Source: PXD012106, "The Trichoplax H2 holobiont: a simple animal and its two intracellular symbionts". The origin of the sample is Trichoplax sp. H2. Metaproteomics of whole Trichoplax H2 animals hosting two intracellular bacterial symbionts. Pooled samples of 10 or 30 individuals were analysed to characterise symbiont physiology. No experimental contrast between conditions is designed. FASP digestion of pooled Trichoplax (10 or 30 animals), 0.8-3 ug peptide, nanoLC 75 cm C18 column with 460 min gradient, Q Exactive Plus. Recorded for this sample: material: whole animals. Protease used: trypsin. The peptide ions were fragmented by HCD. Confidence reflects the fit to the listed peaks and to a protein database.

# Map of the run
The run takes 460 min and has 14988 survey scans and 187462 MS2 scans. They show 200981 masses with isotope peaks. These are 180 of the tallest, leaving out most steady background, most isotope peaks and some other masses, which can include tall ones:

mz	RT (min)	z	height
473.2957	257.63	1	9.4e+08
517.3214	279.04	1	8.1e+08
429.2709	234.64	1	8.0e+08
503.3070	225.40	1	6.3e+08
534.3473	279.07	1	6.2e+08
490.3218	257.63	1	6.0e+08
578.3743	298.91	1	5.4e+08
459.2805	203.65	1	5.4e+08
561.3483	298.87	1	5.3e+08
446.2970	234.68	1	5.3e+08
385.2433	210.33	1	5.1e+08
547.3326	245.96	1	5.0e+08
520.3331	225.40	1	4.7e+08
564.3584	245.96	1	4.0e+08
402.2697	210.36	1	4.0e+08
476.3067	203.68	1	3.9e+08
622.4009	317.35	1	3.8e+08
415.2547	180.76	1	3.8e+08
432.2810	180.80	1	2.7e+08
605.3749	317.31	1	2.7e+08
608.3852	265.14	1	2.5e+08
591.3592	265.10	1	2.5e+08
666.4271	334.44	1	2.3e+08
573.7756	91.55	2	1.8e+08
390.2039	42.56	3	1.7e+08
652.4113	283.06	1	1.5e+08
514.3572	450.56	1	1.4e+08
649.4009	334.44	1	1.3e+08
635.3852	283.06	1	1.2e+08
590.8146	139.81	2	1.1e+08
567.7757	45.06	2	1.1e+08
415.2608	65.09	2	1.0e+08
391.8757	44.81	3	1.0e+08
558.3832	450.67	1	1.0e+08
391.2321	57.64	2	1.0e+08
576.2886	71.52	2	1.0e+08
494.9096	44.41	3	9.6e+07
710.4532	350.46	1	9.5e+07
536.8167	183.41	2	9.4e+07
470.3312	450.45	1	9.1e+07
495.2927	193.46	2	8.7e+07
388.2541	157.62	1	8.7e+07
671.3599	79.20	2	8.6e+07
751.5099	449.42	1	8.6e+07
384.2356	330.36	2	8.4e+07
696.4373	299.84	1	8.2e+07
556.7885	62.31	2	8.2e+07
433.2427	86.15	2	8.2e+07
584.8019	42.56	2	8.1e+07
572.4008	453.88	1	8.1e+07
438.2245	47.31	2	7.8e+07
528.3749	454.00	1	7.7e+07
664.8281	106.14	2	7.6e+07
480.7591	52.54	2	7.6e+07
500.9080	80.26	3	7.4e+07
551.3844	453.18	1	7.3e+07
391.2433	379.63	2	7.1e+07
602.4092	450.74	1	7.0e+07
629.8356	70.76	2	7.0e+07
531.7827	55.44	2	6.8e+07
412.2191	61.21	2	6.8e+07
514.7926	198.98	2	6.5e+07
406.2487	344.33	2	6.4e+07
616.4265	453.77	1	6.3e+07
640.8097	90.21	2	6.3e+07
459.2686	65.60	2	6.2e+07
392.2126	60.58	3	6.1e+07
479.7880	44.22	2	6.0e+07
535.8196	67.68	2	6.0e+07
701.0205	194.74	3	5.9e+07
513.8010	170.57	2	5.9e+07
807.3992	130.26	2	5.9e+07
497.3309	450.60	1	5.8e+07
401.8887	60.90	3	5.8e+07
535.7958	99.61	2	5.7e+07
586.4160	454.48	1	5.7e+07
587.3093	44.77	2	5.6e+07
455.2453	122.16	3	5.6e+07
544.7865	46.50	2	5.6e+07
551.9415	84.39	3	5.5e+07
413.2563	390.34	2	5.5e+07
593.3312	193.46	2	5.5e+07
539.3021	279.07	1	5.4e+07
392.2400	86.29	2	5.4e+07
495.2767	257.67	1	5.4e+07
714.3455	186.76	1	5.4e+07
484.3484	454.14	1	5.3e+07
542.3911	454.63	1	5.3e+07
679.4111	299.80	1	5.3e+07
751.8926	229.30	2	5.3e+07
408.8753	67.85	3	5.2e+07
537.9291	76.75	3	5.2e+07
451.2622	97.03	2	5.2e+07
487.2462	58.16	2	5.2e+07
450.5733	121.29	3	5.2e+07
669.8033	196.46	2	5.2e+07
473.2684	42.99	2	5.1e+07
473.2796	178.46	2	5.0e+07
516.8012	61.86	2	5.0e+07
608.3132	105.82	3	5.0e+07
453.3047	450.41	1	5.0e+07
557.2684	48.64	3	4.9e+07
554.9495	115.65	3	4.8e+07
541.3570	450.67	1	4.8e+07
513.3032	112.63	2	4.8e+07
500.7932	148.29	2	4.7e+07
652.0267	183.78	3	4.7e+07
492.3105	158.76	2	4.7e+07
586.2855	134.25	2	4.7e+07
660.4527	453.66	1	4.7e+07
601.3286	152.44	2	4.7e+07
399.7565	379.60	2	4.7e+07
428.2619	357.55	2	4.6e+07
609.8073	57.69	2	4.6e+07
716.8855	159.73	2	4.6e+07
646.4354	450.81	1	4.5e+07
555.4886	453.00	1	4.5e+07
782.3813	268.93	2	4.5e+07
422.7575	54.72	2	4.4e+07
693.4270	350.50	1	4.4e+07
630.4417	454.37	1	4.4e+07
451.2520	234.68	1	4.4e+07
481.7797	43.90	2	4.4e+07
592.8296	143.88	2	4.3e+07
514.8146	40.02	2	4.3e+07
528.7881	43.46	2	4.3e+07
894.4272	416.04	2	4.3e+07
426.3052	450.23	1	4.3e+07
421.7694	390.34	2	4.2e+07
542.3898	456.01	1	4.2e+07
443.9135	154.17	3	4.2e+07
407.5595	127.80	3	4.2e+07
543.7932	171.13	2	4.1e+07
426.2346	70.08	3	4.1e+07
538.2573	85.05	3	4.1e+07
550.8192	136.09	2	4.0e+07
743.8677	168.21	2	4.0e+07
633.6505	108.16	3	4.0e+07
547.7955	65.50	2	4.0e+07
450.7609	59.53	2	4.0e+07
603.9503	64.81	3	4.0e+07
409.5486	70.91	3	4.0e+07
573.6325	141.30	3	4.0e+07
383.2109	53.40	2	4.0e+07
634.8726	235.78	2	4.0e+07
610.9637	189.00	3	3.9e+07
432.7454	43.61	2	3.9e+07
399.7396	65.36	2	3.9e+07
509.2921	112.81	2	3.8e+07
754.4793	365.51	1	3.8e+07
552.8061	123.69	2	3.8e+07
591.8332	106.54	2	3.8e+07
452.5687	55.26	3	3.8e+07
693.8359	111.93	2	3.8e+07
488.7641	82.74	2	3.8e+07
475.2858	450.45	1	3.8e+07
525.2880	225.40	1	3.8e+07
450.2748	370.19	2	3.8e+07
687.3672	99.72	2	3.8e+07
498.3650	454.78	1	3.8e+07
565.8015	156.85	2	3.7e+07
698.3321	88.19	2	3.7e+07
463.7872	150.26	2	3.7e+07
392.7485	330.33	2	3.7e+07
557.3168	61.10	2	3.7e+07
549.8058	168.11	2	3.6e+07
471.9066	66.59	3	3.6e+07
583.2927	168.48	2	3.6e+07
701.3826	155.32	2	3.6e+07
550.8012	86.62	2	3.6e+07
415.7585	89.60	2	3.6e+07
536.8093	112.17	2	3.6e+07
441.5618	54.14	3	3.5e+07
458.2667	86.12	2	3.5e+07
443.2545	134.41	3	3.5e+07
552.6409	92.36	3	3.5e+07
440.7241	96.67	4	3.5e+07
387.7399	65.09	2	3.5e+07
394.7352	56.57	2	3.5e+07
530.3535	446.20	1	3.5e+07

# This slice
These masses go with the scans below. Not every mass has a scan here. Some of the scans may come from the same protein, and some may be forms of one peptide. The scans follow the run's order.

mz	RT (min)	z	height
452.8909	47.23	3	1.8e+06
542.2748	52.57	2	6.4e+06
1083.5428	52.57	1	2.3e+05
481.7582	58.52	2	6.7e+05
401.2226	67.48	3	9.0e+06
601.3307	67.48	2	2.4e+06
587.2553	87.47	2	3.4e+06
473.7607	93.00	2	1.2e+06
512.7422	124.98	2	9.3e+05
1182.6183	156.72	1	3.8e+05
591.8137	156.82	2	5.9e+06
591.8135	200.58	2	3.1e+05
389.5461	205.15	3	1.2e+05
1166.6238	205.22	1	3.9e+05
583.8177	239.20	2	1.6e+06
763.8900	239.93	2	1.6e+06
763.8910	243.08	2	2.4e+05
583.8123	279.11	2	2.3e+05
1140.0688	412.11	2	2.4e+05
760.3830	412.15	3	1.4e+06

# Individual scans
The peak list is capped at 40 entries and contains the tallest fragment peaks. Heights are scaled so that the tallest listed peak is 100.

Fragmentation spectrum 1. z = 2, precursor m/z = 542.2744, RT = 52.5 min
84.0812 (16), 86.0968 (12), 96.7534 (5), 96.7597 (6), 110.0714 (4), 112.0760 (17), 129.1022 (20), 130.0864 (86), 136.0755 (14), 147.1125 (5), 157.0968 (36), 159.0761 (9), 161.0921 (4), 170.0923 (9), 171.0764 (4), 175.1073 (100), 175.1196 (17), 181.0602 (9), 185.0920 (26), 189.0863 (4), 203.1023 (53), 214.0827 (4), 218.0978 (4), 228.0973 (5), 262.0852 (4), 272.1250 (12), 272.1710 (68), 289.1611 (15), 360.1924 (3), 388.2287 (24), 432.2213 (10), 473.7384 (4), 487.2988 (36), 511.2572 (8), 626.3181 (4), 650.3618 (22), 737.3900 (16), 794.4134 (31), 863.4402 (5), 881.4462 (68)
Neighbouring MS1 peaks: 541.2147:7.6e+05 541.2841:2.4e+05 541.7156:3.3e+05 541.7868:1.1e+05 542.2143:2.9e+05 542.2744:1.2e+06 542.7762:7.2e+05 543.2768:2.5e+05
Proposed peptides:
#1 TTSGSYVVNR (confident, 99%)
Peak identities: 136.0755 (imm(Y)) | 161.0921 (internal TS-CO) | 171.0764 (internal TS-H2O) | 175.1073 (a2) | 175.1196 (y1) | 185.0920 (b2-H2O) | 189.0863 (internal TS) | 203.1023 (b2) | 272.1250 (b3-H2O) | 289.1611 (y2) | 360.1924 (y6-H2O^2) | 388.2287 (y3) | 432.2213 (y8-H2O^2) | 487.2988 (y4) | 650.3618 (y5) | 737.3900 (y6) | 794.4134 (y7) | 863.4402 (y8-H2O) | 881.4462 (y8)

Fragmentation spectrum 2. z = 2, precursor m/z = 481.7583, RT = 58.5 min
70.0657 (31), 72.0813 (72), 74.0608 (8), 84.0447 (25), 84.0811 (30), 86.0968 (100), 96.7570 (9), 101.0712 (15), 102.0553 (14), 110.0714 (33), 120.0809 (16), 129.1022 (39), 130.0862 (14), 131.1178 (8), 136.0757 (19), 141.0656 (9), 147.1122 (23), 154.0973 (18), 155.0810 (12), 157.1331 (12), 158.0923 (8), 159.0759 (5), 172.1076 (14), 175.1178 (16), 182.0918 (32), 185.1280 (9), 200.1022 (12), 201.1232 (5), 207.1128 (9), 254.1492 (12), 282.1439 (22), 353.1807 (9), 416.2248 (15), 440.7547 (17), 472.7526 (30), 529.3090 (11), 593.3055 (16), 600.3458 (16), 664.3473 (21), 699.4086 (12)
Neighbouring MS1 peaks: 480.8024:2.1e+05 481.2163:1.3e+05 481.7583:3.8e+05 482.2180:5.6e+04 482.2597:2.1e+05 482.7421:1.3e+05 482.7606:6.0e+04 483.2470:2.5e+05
Proposed peptides:
#1 QAVALAM[Oxidation]SR (confident, 99%)
Peak identities: 72.0813 (imm(V)) | 84.0447 (imm(Q-NH3)) | 86.0968 (imm(L/I)) | 101.0712 (a1) | 157.1331 (internal AL-CO) | 158.0923 (y1-NH3) | 172.1076 (a2) | 175.1178 (y1) | 182.0918 (b2-H2O) | 185.1280 (internal AL) | 200.1022 (b2) | 282.1439 (b3-NH3) | 353.1807 (b4-NH3) | 416.2248 (y4-CH4SO) | 472.7526 (precursor-H2O^2) | 529.3090 (y5-CH4SO) | 593.3055 (y5) | 600.3458 (y6-CH4SO) | 664.3473 (y6)

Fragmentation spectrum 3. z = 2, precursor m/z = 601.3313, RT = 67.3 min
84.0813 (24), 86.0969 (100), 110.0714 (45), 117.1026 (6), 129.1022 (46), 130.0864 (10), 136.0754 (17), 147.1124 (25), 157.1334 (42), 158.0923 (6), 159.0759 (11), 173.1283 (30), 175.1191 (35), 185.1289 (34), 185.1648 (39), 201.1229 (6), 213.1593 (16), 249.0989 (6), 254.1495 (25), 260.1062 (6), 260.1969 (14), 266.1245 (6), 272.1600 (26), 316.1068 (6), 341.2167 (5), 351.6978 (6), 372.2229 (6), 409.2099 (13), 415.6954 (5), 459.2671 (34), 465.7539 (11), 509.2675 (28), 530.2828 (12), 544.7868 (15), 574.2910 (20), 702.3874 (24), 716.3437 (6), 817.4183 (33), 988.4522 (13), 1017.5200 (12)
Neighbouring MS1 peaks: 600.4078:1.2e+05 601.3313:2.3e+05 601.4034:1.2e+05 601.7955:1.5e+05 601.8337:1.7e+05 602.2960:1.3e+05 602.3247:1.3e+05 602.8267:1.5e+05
Proposed peptides:
#1 LASIDKDGINR (confident, 99%)
Peak identities: 84.0813 (imm(K-NH3)) | 86.0969 (imm(L/I)) | 157.1334 (a2) | 158.0923 (y1-NH3) | 159.0759 (internal AS) | 173.1283 (internal SI-CO) | 175.1191 (y1) | 185.1289 (b2) | 201.1229 (internal SI) | 254.1495 (b3-H2O) | 272.1600 (b3) | 351.6978 (y6^2) | 409.2099 (y7^2) | 459.2671 (y4) | 465.7539 (y8^2) | 509.2675 (y9^2) | 544.7868 (y10^2) | 574.2910 (y5) | 702.3874 (y6) | 817.4183 (y7) | 1017.5200 (y9)

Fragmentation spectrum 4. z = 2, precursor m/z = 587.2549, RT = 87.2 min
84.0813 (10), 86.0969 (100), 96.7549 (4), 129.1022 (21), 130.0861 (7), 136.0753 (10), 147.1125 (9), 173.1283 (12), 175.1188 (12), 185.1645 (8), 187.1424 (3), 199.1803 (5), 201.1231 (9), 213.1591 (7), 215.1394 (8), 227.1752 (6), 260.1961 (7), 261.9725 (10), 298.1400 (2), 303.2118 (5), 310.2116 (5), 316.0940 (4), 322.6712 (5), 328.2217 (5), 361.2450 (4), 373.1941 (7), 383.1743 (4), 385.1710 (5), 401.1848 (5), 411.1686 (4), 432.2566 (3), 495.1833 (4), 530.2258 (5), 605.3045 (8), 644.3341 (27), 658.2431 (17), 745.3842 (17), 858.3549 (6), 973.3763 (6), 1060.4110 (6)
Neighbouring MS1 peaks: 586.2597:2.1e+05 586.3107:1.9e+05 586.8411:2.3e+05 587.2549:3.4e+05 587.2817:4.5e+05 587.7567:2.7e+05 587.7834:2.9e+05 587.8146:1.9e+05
Proposed peptides:
#1 ISDSIYC[Carbamidomethyl]C[Carbamidomethyl]R (confident, 99%)
Peak identities: 86.0969 (imm(L/I)) | 136.0753 (imm(Y)) | 173.1283 (a2) | 175.1188 (y1) | 201.1231 (b2) | 298.1400 (b3-H2O) | 385.1710 (b4-H2O) | 495.1833 (y3) | 658.2431 (y4) | 858.3549 (y6) | 973.3763 (y7) | 1060.4110 (y8)

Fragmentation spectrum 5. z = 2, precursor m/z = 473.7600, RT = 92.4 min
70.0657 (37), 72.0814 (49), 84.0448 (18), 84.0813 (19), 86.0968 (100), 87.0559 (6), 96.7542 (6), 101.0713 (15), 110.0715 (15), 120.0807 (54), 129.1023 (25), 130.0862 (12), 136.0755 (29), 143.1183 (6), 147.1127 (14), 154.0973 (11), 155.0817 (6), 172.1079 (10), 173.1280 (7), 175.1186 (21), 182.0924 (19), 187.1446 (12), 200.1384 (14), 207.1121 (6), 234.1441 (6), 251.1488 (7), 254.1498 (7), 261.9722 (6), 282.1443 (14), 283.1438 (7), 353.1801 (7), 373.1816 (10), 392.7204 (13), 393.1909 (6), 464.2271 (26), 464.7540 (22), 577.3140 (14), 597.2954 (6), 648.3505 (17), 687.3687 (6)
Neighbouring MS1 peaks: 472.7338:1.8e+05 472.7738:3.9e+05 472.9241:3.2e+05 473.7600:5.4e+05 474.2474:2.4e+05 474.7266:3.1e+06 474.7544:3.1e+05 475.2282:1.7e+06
Against scan 2, this peptide measures about 16.00 Da lighter. Recurring here: scan 2's y1. Shifted by that mass: scan 2's y5 to 577.3140, y6 to 648.3505.
Proposed peptides:
#1 QAVALAMSR (confident, 99%)
Peak identities: 72.0814 (imm(V)) | 84.0448 (imm(Q-NH3)) | 86.0968 (imm(L/I)) | 101.0713 (a1) | 172.1079 (a2) | 175.1186 (y1) | 182.0924 (b2-H2O) | 282.1443 (b3-NH3) | 353.1801 (b4-NH3) | 393.1909 (y3) | 464.2271 (y4) | 464.7540 (precursor-H2O^2) | 577.3140 (y5) | 648.3505 (y6)

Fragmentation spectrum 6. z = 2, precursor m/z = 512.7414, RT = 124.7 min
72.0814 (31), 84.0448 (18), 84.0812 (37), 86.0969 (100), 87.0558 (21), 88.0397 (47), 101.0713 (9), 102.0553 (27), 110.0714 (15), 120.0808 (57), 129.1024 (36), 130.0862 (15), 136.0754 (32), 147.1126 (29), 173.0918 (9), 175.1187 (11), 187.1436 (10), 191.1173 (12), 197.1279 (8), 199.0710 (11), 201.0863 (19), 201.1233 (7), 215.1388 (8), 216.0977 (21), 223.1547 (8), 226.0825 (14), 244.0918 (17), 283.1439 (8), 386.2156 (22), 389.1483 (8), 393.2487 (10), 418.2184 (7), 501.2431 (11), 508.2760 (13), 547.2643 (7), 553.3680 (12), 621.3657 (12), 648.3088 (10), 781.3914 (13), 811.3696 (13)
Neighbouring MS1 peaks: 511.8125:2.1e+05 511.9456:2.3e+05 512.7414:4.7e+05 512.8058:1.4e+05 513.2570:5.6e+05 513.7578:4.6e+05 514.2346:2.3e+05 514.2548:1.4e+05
Proposed peptides:
#1 NEC[Carbamidomethyl]LDFVK (confident, 99%)
Peak identities: 72.0814 (imm(V)) | 84.0448 (imm(E-H2O)) | 84.0812 (imm(K-NH3)) | 86.0969 (imm(L/I)) | 87.0558 (a1) | 88.0397 (imm(D)) | 102.0553 (imm(E)) | 120.0808 (imm(F)) | 129.1024 (y1-H2O) | 130.0862 (y1-NH3) | 147.1126 (y1) | 216.0977 (a2) | 226.0825 (b2-H2O) | 244.0918 (b2) | 389.1483 (internal C[Carbamidomethyl]LD) | 393.2487 (y3) | 508.2760 (y4) | 621.3657 (y5) | 781.3914 (y6)

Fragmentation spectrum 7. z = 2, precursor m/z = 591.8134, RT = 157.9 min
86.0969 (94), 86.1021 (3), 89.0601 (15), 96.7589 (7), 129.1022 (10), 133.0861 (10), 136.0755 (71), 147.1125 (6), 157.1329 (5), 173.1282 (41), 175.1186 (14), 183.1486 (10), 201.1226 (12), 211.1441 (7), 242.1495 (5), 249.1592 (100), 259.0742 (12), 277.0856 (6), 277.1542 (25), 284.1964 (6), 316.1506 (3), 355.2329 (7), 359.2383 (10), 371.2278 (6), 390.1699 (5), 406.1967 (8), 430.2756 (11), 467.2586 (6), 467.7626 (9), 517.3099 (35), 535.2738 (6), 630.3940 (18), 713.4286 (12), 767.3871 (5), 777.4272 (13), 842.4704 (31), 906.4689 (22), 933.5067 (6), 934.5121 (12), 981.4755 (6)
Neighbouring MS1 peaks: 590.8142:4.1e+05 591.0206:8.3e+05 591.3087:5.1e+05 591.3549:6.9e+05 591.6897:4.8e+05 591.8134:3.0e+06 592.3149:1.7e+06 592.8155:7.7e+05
Proposed peptides:
#1 YIEM[Oxidation]ISAAIR (confident, 99%)
Peak identities: 86.0969 (imm(L/I)) | 136.0755 (imm(Y)) | 173.1282 (internal IS-CO) | 175.1186 (y1) | 201.1226 (internal IS) | 249.1592 (a2) | 259.0742 (internal EM[Oxidation]-H2O) | 277.0856 (internal EM[Oxidation]) | 277.1542 (b2) | 359.2383 (y3) | 390.1699 (internal IEM[Oxidation]) | 406.1967 (b3) | 430.2756 (y4) | 517.3099 (y5) | 630.3940 (y6) | 713.4286 (y7-CH4SO) | 777.4272 (y7) | 842.4704 (y8-CH4SO) | 906.4689 (y8)

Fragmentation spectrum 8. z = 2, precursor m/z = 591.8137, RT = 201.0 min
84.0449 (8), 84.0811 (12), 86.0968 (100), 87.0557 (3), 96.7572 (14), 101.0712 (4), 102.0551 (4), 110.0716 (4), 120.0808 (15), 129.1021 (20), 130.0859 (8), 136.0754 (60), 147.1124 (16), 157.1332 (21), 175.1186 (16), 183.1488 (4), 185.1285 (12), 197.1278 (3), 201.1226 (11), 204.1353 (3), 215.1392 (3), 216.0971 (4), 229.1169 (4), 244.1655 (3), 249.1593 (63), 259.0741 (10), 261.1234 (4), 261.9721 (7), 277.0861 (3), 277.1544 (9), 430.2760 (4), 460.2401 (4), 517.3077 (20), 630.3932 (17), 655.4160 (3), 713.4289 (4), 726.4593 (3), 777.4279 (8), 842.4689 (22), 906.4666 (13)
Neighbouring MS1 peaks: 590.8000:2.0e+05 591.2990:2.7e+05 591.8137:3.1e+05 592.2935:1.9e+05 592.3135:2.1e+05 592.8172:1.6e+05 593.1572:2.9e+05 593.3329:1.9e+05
The same precursor as scan 7, but 43 min later. Shared peaks include that scan's b2, y1, y4, y5, y6, y7 and y8.
Proposed peptides:
#1 YIEM[Oxidation]ISAAIR (confident, 99%)
Peak identities: 84.0449 (imm(E-H2O)) | 86.0968 (imm(L/I)) | 102.0551 (imm(E)) | 136.0754 (imm(Y)) | 157.1332 (internal AI-CO) | 175.1186 (y1) | 185.1285 (internal AI) | 201.1226 (internal IS) | 249.1593 (a2) | 259.0741 (internal EM[Oxidation]-H2O) | 277.0861 (internal EM[Oxidation]) | 277.1544 (b2) | 430.2760 (y4) | 517.3077 (y5) | 630.3932 (y6) | 713.4289 (y7-CH4SO) | 777.4279 (y7) | 842.4689 (y8-CH4SO) | 906.4666 (y8)

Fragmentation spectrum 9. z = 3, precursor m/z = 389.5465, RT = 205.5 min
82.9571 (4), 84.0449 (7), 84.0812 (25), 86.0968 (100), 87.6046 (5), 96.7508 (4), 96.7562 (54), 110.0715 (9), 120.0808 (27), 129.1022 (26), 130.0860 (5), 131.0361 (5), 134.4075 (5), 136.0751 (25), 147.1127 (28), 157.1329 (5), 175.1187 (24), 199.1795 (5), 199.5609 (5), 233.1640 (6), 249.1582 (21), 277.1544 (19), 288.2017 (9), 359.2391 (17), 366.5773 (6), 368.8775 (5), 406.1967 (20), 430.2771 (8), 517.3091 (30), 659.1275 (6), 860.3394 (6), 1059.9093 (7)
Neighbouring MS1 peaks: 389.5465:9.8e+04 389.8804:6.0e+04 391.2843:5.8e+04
Against scan 7, the neutral mass is about 15.99 Da lighter. Recurring here: scan 7's b2, b3, y1, y3, y4 and y5.
Proposed peptides:
#1 YIEMISAAIR (confident, 99%)
Peak identities: 84.0449 (imm(E-H2O)) | 86.0968 (imm(L/I)) | 136.0751 (imm(Y)) | 175.1187 (y1) | 249.1582 (a2) | 277.1544 (b2) | 288.2017 (y2) | 359.2391 (y3) | 406.1967 (b3) | 430.2771 (y4) | 517.3091 (y5)

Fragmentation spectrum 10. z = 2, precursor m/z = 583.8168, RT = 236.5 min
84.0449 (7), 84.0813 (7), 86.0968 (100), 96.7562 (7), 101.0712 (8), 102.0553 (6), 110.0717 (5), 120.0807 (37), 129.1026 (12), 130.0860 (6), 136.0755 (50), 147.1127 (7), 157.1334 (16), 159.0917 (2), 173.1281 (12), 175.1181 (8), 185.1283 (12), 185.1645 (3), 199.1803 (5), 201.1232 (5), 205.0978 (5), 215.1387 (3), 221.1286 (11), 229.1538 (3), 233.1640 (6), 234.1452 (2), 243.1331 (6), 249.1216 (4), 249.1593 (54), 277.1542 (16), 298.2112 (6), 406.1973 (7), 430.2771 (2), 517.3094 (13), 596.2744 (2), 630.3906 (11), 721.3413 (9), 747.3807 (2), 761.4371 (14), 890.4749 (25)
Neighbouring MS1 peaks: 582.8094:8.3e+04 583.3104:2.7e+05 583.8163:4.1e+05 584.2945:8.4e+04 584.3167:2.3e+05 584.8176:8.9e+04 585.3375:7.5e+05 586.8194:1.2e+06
The same neutral mass as scan 9, at another charge, but 31 min later. Recurring here: scan 9's b2, b3, y1, y4 and y5.
Proposed peptides:
#1 YIEMISAAIR (confident, 99%)
Peak identities: 84.0449 (imm(E-H2O)) | 86.0968 (imm(L/I)) | 102.0553 (imm(E)) | 136.0755 (imm(Y)) | 157.1334 (internal AI-CO) | 173.1281 (internal IS-CO) | 175.1181 (y1) | 185.1283 (internal AI) | 201.1232 (internal IS) | 215.1387 (internal IE-CO) | 243.1331 (internal IE) | 249.1593 (a2) | 277.1542 (b2) | 406.1973 (b3) | 430.2771 (y4) | 517.3094 (y5) | 630.3906 (y6) | 761.4371 (y7) | 890.4749 (y8)

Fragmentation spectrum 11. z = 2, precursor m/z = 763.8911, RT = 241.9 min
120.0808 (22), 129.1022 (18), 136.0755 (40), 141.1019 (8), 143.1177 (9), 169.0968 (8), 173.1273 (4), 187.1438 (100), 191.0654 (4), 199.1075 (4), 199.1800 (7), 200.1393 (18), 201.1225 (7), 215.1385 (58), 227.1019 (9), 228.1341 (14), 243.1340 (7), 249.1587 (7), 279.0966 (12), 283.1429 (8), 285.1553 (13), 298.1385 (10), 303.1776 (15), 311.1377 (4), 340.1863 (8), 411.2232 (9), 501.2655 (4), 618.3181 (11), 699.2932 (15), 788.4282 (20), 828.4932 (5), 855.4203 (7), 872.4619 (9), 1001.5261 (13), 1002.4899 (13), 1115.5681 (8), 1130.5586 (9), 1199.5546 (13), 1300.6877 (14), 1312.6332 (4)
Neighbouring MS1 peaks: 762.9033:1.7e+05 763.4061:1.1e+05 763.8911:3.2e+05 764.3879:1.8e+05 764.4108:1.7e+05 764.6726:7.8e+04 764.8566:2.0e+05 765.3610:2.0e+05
Proposed peptides:
#1 TIISGDKLPTFYDG (fairly confident, 90%)
Peak identities: 120.0808 (imm(F)) | 136.0755 (imm(Y)) | 173.1273 (internal IS-CO) | 187.1438 (a2) | 191.0654 (y2) | 199.1075 (internal PT) | 201.1225 (internal IS) | 215.1385 (b2) | 279.0966 (internal YD) | 283.1429 (internal FY-CO) | 311.1377 (internal FY) | 699.2932 (y6) | 1199.5546 (y11) | 1312.6332 (y12)

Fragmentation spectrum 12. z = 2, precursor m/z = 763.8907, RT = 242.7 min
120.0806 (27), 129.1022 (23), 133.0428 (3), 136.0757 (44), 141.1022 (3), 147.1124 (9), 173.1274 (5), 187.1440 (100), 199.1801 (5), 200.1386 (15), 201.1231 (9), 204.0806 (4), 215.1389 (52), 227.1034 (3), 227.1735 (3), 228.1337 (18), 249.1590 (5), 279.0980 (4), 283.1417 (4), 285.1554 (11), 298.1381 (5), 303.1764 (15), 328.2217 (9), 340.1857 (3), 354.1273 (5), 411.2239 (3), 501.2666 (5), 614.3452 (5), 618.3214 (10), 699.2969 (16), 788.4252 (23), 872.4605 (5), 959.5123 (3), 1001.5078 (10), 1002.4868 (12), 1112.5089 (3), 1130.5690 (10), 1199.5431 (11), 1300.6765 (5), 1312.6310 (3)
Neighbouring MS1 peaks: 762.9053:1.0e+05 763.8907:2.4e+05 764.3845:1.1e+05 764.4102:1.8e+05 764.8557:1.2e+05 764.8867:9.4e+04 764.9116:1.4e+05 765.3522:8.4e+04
Same precursor as scan 11. Recurring here: that scan's b2, y6, y11 and y12.
Proposed peptides:
#1 TIISGDKLPTFYDG (fairly confident, 90%)
Peak identities: 120.0806 (imm(F)) | 136.0757 (imm(Y)) | 173.1274 (internal IS-CO) | 187.1440 (a2) | 199.1801 (internal II-CO) | 201.1231 (internal IS) | 215.1389 (b2) | 227.1735 (internal II) | 279.0980 (internal YD) | 328.2217 (b3) | 354.1273 (y3) | 699.2969 (y6) | 1112.5089 (y10) | 1199.5431 (y11) | 1312.6310 (y12)

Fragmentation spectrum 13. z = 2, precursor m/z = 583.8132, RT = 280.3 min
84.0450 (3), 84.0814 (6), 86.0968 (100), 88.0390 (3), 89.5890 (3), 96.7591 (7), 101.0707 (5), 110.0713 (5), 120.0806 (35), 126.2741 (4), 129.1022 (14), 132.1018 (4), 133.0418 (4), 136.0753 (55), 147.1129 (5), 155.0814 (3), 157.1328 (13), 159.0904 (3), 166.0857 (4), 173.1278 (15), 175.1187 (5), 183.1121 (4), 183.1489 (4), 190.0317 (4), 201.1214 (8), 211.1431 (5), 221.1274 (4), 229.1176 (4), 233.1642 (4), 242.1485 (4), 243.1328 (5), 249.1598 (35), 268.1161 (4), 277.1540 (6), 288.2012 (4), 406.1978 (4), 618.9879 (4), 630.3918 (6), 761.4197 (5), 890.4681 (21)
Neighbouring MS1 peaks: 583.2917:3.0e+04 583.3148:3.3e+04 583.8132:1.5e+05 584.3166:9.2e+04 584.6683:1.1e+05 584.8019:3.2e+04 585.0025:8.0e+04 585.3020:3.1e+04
Same neutral mass as scan 9, at another charge, but 75 min later. The peaks in common include scan 9's b2, b3, y1 and y2.
Proposed peptides:
#1 YIEMISAAIR (fairly confident, 95%)
Peak identities: 84.0450 (imm(E-H2O)) | 86.0968 (imm(L/I)) | 136.0753 (imm(Y)) | 173.1278 (internal IS-CO) | 175.1187 (y1) | 183.1121 (internal IS-H2O) | 201.1214 (internal IS) | 243.1328 (internal IE) | 249.1598 (a2) | 277.1540 (b2) | 288.2012 (y2) | 406.1978 (b3) | 630.3918 (y6) | 761.4197 (y7) | 890.4681 (y8)

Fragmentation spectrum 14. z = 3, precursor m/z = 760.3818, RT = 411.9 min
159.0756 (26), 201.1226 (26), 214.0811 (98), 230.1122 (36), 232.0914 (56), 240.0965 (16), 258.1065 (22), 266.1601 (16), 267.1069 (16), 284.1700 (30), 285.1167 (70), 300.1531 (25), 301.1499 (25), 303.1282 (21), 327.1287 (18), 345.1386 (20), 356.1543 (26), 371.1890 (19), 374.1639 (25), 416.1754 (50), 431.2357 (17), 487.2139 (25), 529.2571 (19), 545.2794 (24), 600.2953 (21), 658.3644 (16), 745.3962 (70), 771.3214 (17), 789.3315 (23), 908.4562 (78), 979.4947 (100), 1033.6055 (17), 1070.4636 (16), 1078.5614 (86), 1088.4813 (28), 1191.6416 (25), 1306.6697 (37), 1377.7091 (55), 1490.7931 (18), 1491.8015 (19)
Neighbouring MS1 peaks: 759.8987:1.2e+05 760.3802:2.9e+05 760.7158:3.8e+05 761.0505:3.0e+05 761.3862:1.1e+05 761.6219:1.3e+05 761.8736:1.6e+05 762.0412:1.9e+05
Proposed peptides:
#1 SGSAADTQAIADIVAYSLNFHK (confident, 99%)
Peak identities: 159.0756 (internal SA) | 201.1226 (internal SL) | 214.0811 (b3-H2O) | 230.1122 (internal TQ) | 232.0914 (b3) | 258.1065 (internal AAD) | 266.1601 (y2-H2O) | 284.1700 (y2) | 285.1167 (b4-H2O) | 300.1531 (internal IAD) | 301.1499 (internal TQA) | 303.1282 (b4) | 327.1287 (internal DTQ-H2O) | 345.1386 (internal DTQ) | 356.1543 (b5-H2O) | 371.1890 (internal AIAD) | 374.1639 (b5) | 416.1754 (internal ADTQ) | 431.2357 (y3) | 545.2794 (y4) | 658.3644 (y5) | 745.3962 (y6) | 771.3214 (b9-H2O) | 789.3315 (b9) | 908.4562 (y7) | 979.4947 (y8) | 1070.4636 (b12-H2O) | 1078.5614 (y9) | 1088.4813 (b12) | 1191.6416 (y10) | 1306.6697 (y11) | 1377.7091 (y12) | 1490.7931 (y13) | 1491.8015 (y13+i)

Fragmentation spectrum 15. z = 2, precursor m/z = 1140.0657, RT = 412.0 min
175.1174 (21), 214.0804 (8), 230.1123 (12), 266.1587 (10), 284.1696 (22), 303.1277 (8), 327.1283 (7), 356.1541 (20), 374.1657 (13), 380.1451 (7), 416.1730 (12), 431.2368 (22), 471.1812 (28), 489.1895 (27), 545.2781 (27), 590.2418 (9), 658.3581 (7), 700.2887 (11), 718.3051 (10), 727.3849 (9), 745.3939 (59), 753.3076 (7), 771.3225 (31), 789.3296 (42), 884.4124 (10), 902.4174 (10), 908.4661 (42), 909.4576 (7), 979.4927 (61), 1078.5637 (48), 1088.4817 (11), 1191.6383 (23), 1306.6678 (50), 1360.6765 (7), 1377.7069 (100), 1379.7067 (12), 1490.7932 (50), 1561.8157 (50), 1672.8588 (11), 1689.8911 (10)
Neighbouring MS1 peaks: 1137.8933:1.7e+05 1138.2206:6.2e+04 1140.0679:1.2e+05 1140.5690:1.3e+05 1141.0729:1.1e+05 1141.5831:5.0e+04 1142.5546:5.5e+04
Same neutral mass as scan 14, in a different charge state and at about the same time. The peaks in common include that scan's y6, y7, y8, y9, y10, y11, y12 and y13.
Proposed peptides:
#1 SGSAADTQAIADIVAYSLNFHK (confident, 99%)
Peak identities: 214.0804 (b3-H2O) | 230.1123 (internal TQ) | 266.1587 (y2-H2O) | 284.1696 (y2) | 303.1277 (b4) | 356.1541 (b5-H2O) | 374.1657 (b5) | 416.1730 (internal ADTQ) | 431.2368 (y3) | 471.1812 (b6-H2O) | 489.1895 (b6) | 545.2781 (y4) | 590.2418 (b7) | 658.3581 (y5) | 700.2887 (b8-H2O) | 718.3051 (b8) | 727.3849 (y6-H2O) | 745.3939 (y6) | 771.3225 (b9-H2O) | 789.3296 (b9) | 884.4124 (b10-H2O) | 902.4174 (b10) | 908.4661 (y7) | 979.4927 (y8) | 1078.5637 (y9) | 1088.4817 (b12) | 1191.6383 (y10) | 1306.6678 (y11) | 1360.6765 (y12-NH3) | 1377.7069 (y12) | 1490.7932 (y13) | 1561.8157 (y14) | 1672.8588 (y15-NH3) | 1689.8911 (y15)

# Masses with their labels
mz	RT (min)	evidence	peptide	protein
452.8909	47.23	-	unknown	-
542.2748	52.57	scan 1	TTSGSYVVNR	Proteasome subunit beta (B3RZQ4)
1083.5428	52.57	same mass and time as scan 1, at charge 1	TTSGSYVVNR	Proteasome subunit beta (B3RZQ4)
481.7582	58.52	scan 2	QAVALAM[Oxidation]SR	Proteasome subunit beta (B3RZQ4)
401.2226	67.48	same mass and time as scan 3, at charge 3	LASIDKDGINR	Proteasome subunit beta (B3RZQ4)
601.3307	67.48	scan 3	LASIDKDGINR	Proteasome subunit beta (B3RZQ4)
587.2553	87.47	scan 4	ISDSIYC[Carbamidomethyl]C[Carbamidomethyl]R	Proteasome subunit beta (B3RZQ4)
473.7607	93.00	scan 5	QAVALAMSR	Proteasome subunit beta (B3RZQ4)
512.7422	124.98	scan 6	NEC[Carbamidomethyl]LDFVK	Proteasome subunit beta (B3RZQ4)
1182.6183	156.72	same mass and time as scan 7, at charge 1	YIEM[Oxidation]ISAAIR	H15 domain-containing protein (B3RQA0)
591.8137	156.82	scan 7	YIEM[Oxidation]ISAAIR	H15 domain-containing protein (B3RQA0)
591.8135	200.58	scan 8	YIEM[Oxidation]ISAAIR	H15 domain-containing protein (B3RQA0)
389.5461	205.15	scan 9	YIEMISAAIR	H15 domain-containing protein (B3RQA0)
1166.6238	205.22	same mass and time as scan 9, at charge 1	YIEMISAAIR	H15 domain-containing protein (B3RQA0)
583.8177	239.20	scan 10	YIEMISAAIR	H15 domain-containing protein (B3RQA0)
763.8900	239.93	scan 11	TIISGDKLPTFYDG	Proteasome subunit beta (B3RZQ4)
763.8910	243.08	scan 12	TIISGDKLPTFYDG	Proteasome subunit beta (B3RZQ4)
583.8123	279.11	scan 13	YIEMISAAIR	H15 domain-containing protein (B3RQA0)
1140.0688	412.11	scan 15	SGSAADTQAIADIVAYSLNFHK	Proteasome subunit beta (B3RZQ4)
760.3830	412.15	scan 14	SGSAADTQAIADIVAYSLNFHK	Proteasome subunit beta (B3RZQ4)

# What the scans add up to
- Scans 1, 2, 3, 4, 5, 6, 11, 12, 14 and 15: 7 peptides of Proteasome subunit beta (TRIADDRAFT_37861, B3RZQ4, Trichoplax adhaerens). These scans cover residues 49-58, 66-96, 179-195 and 205-229 of its 229 residues.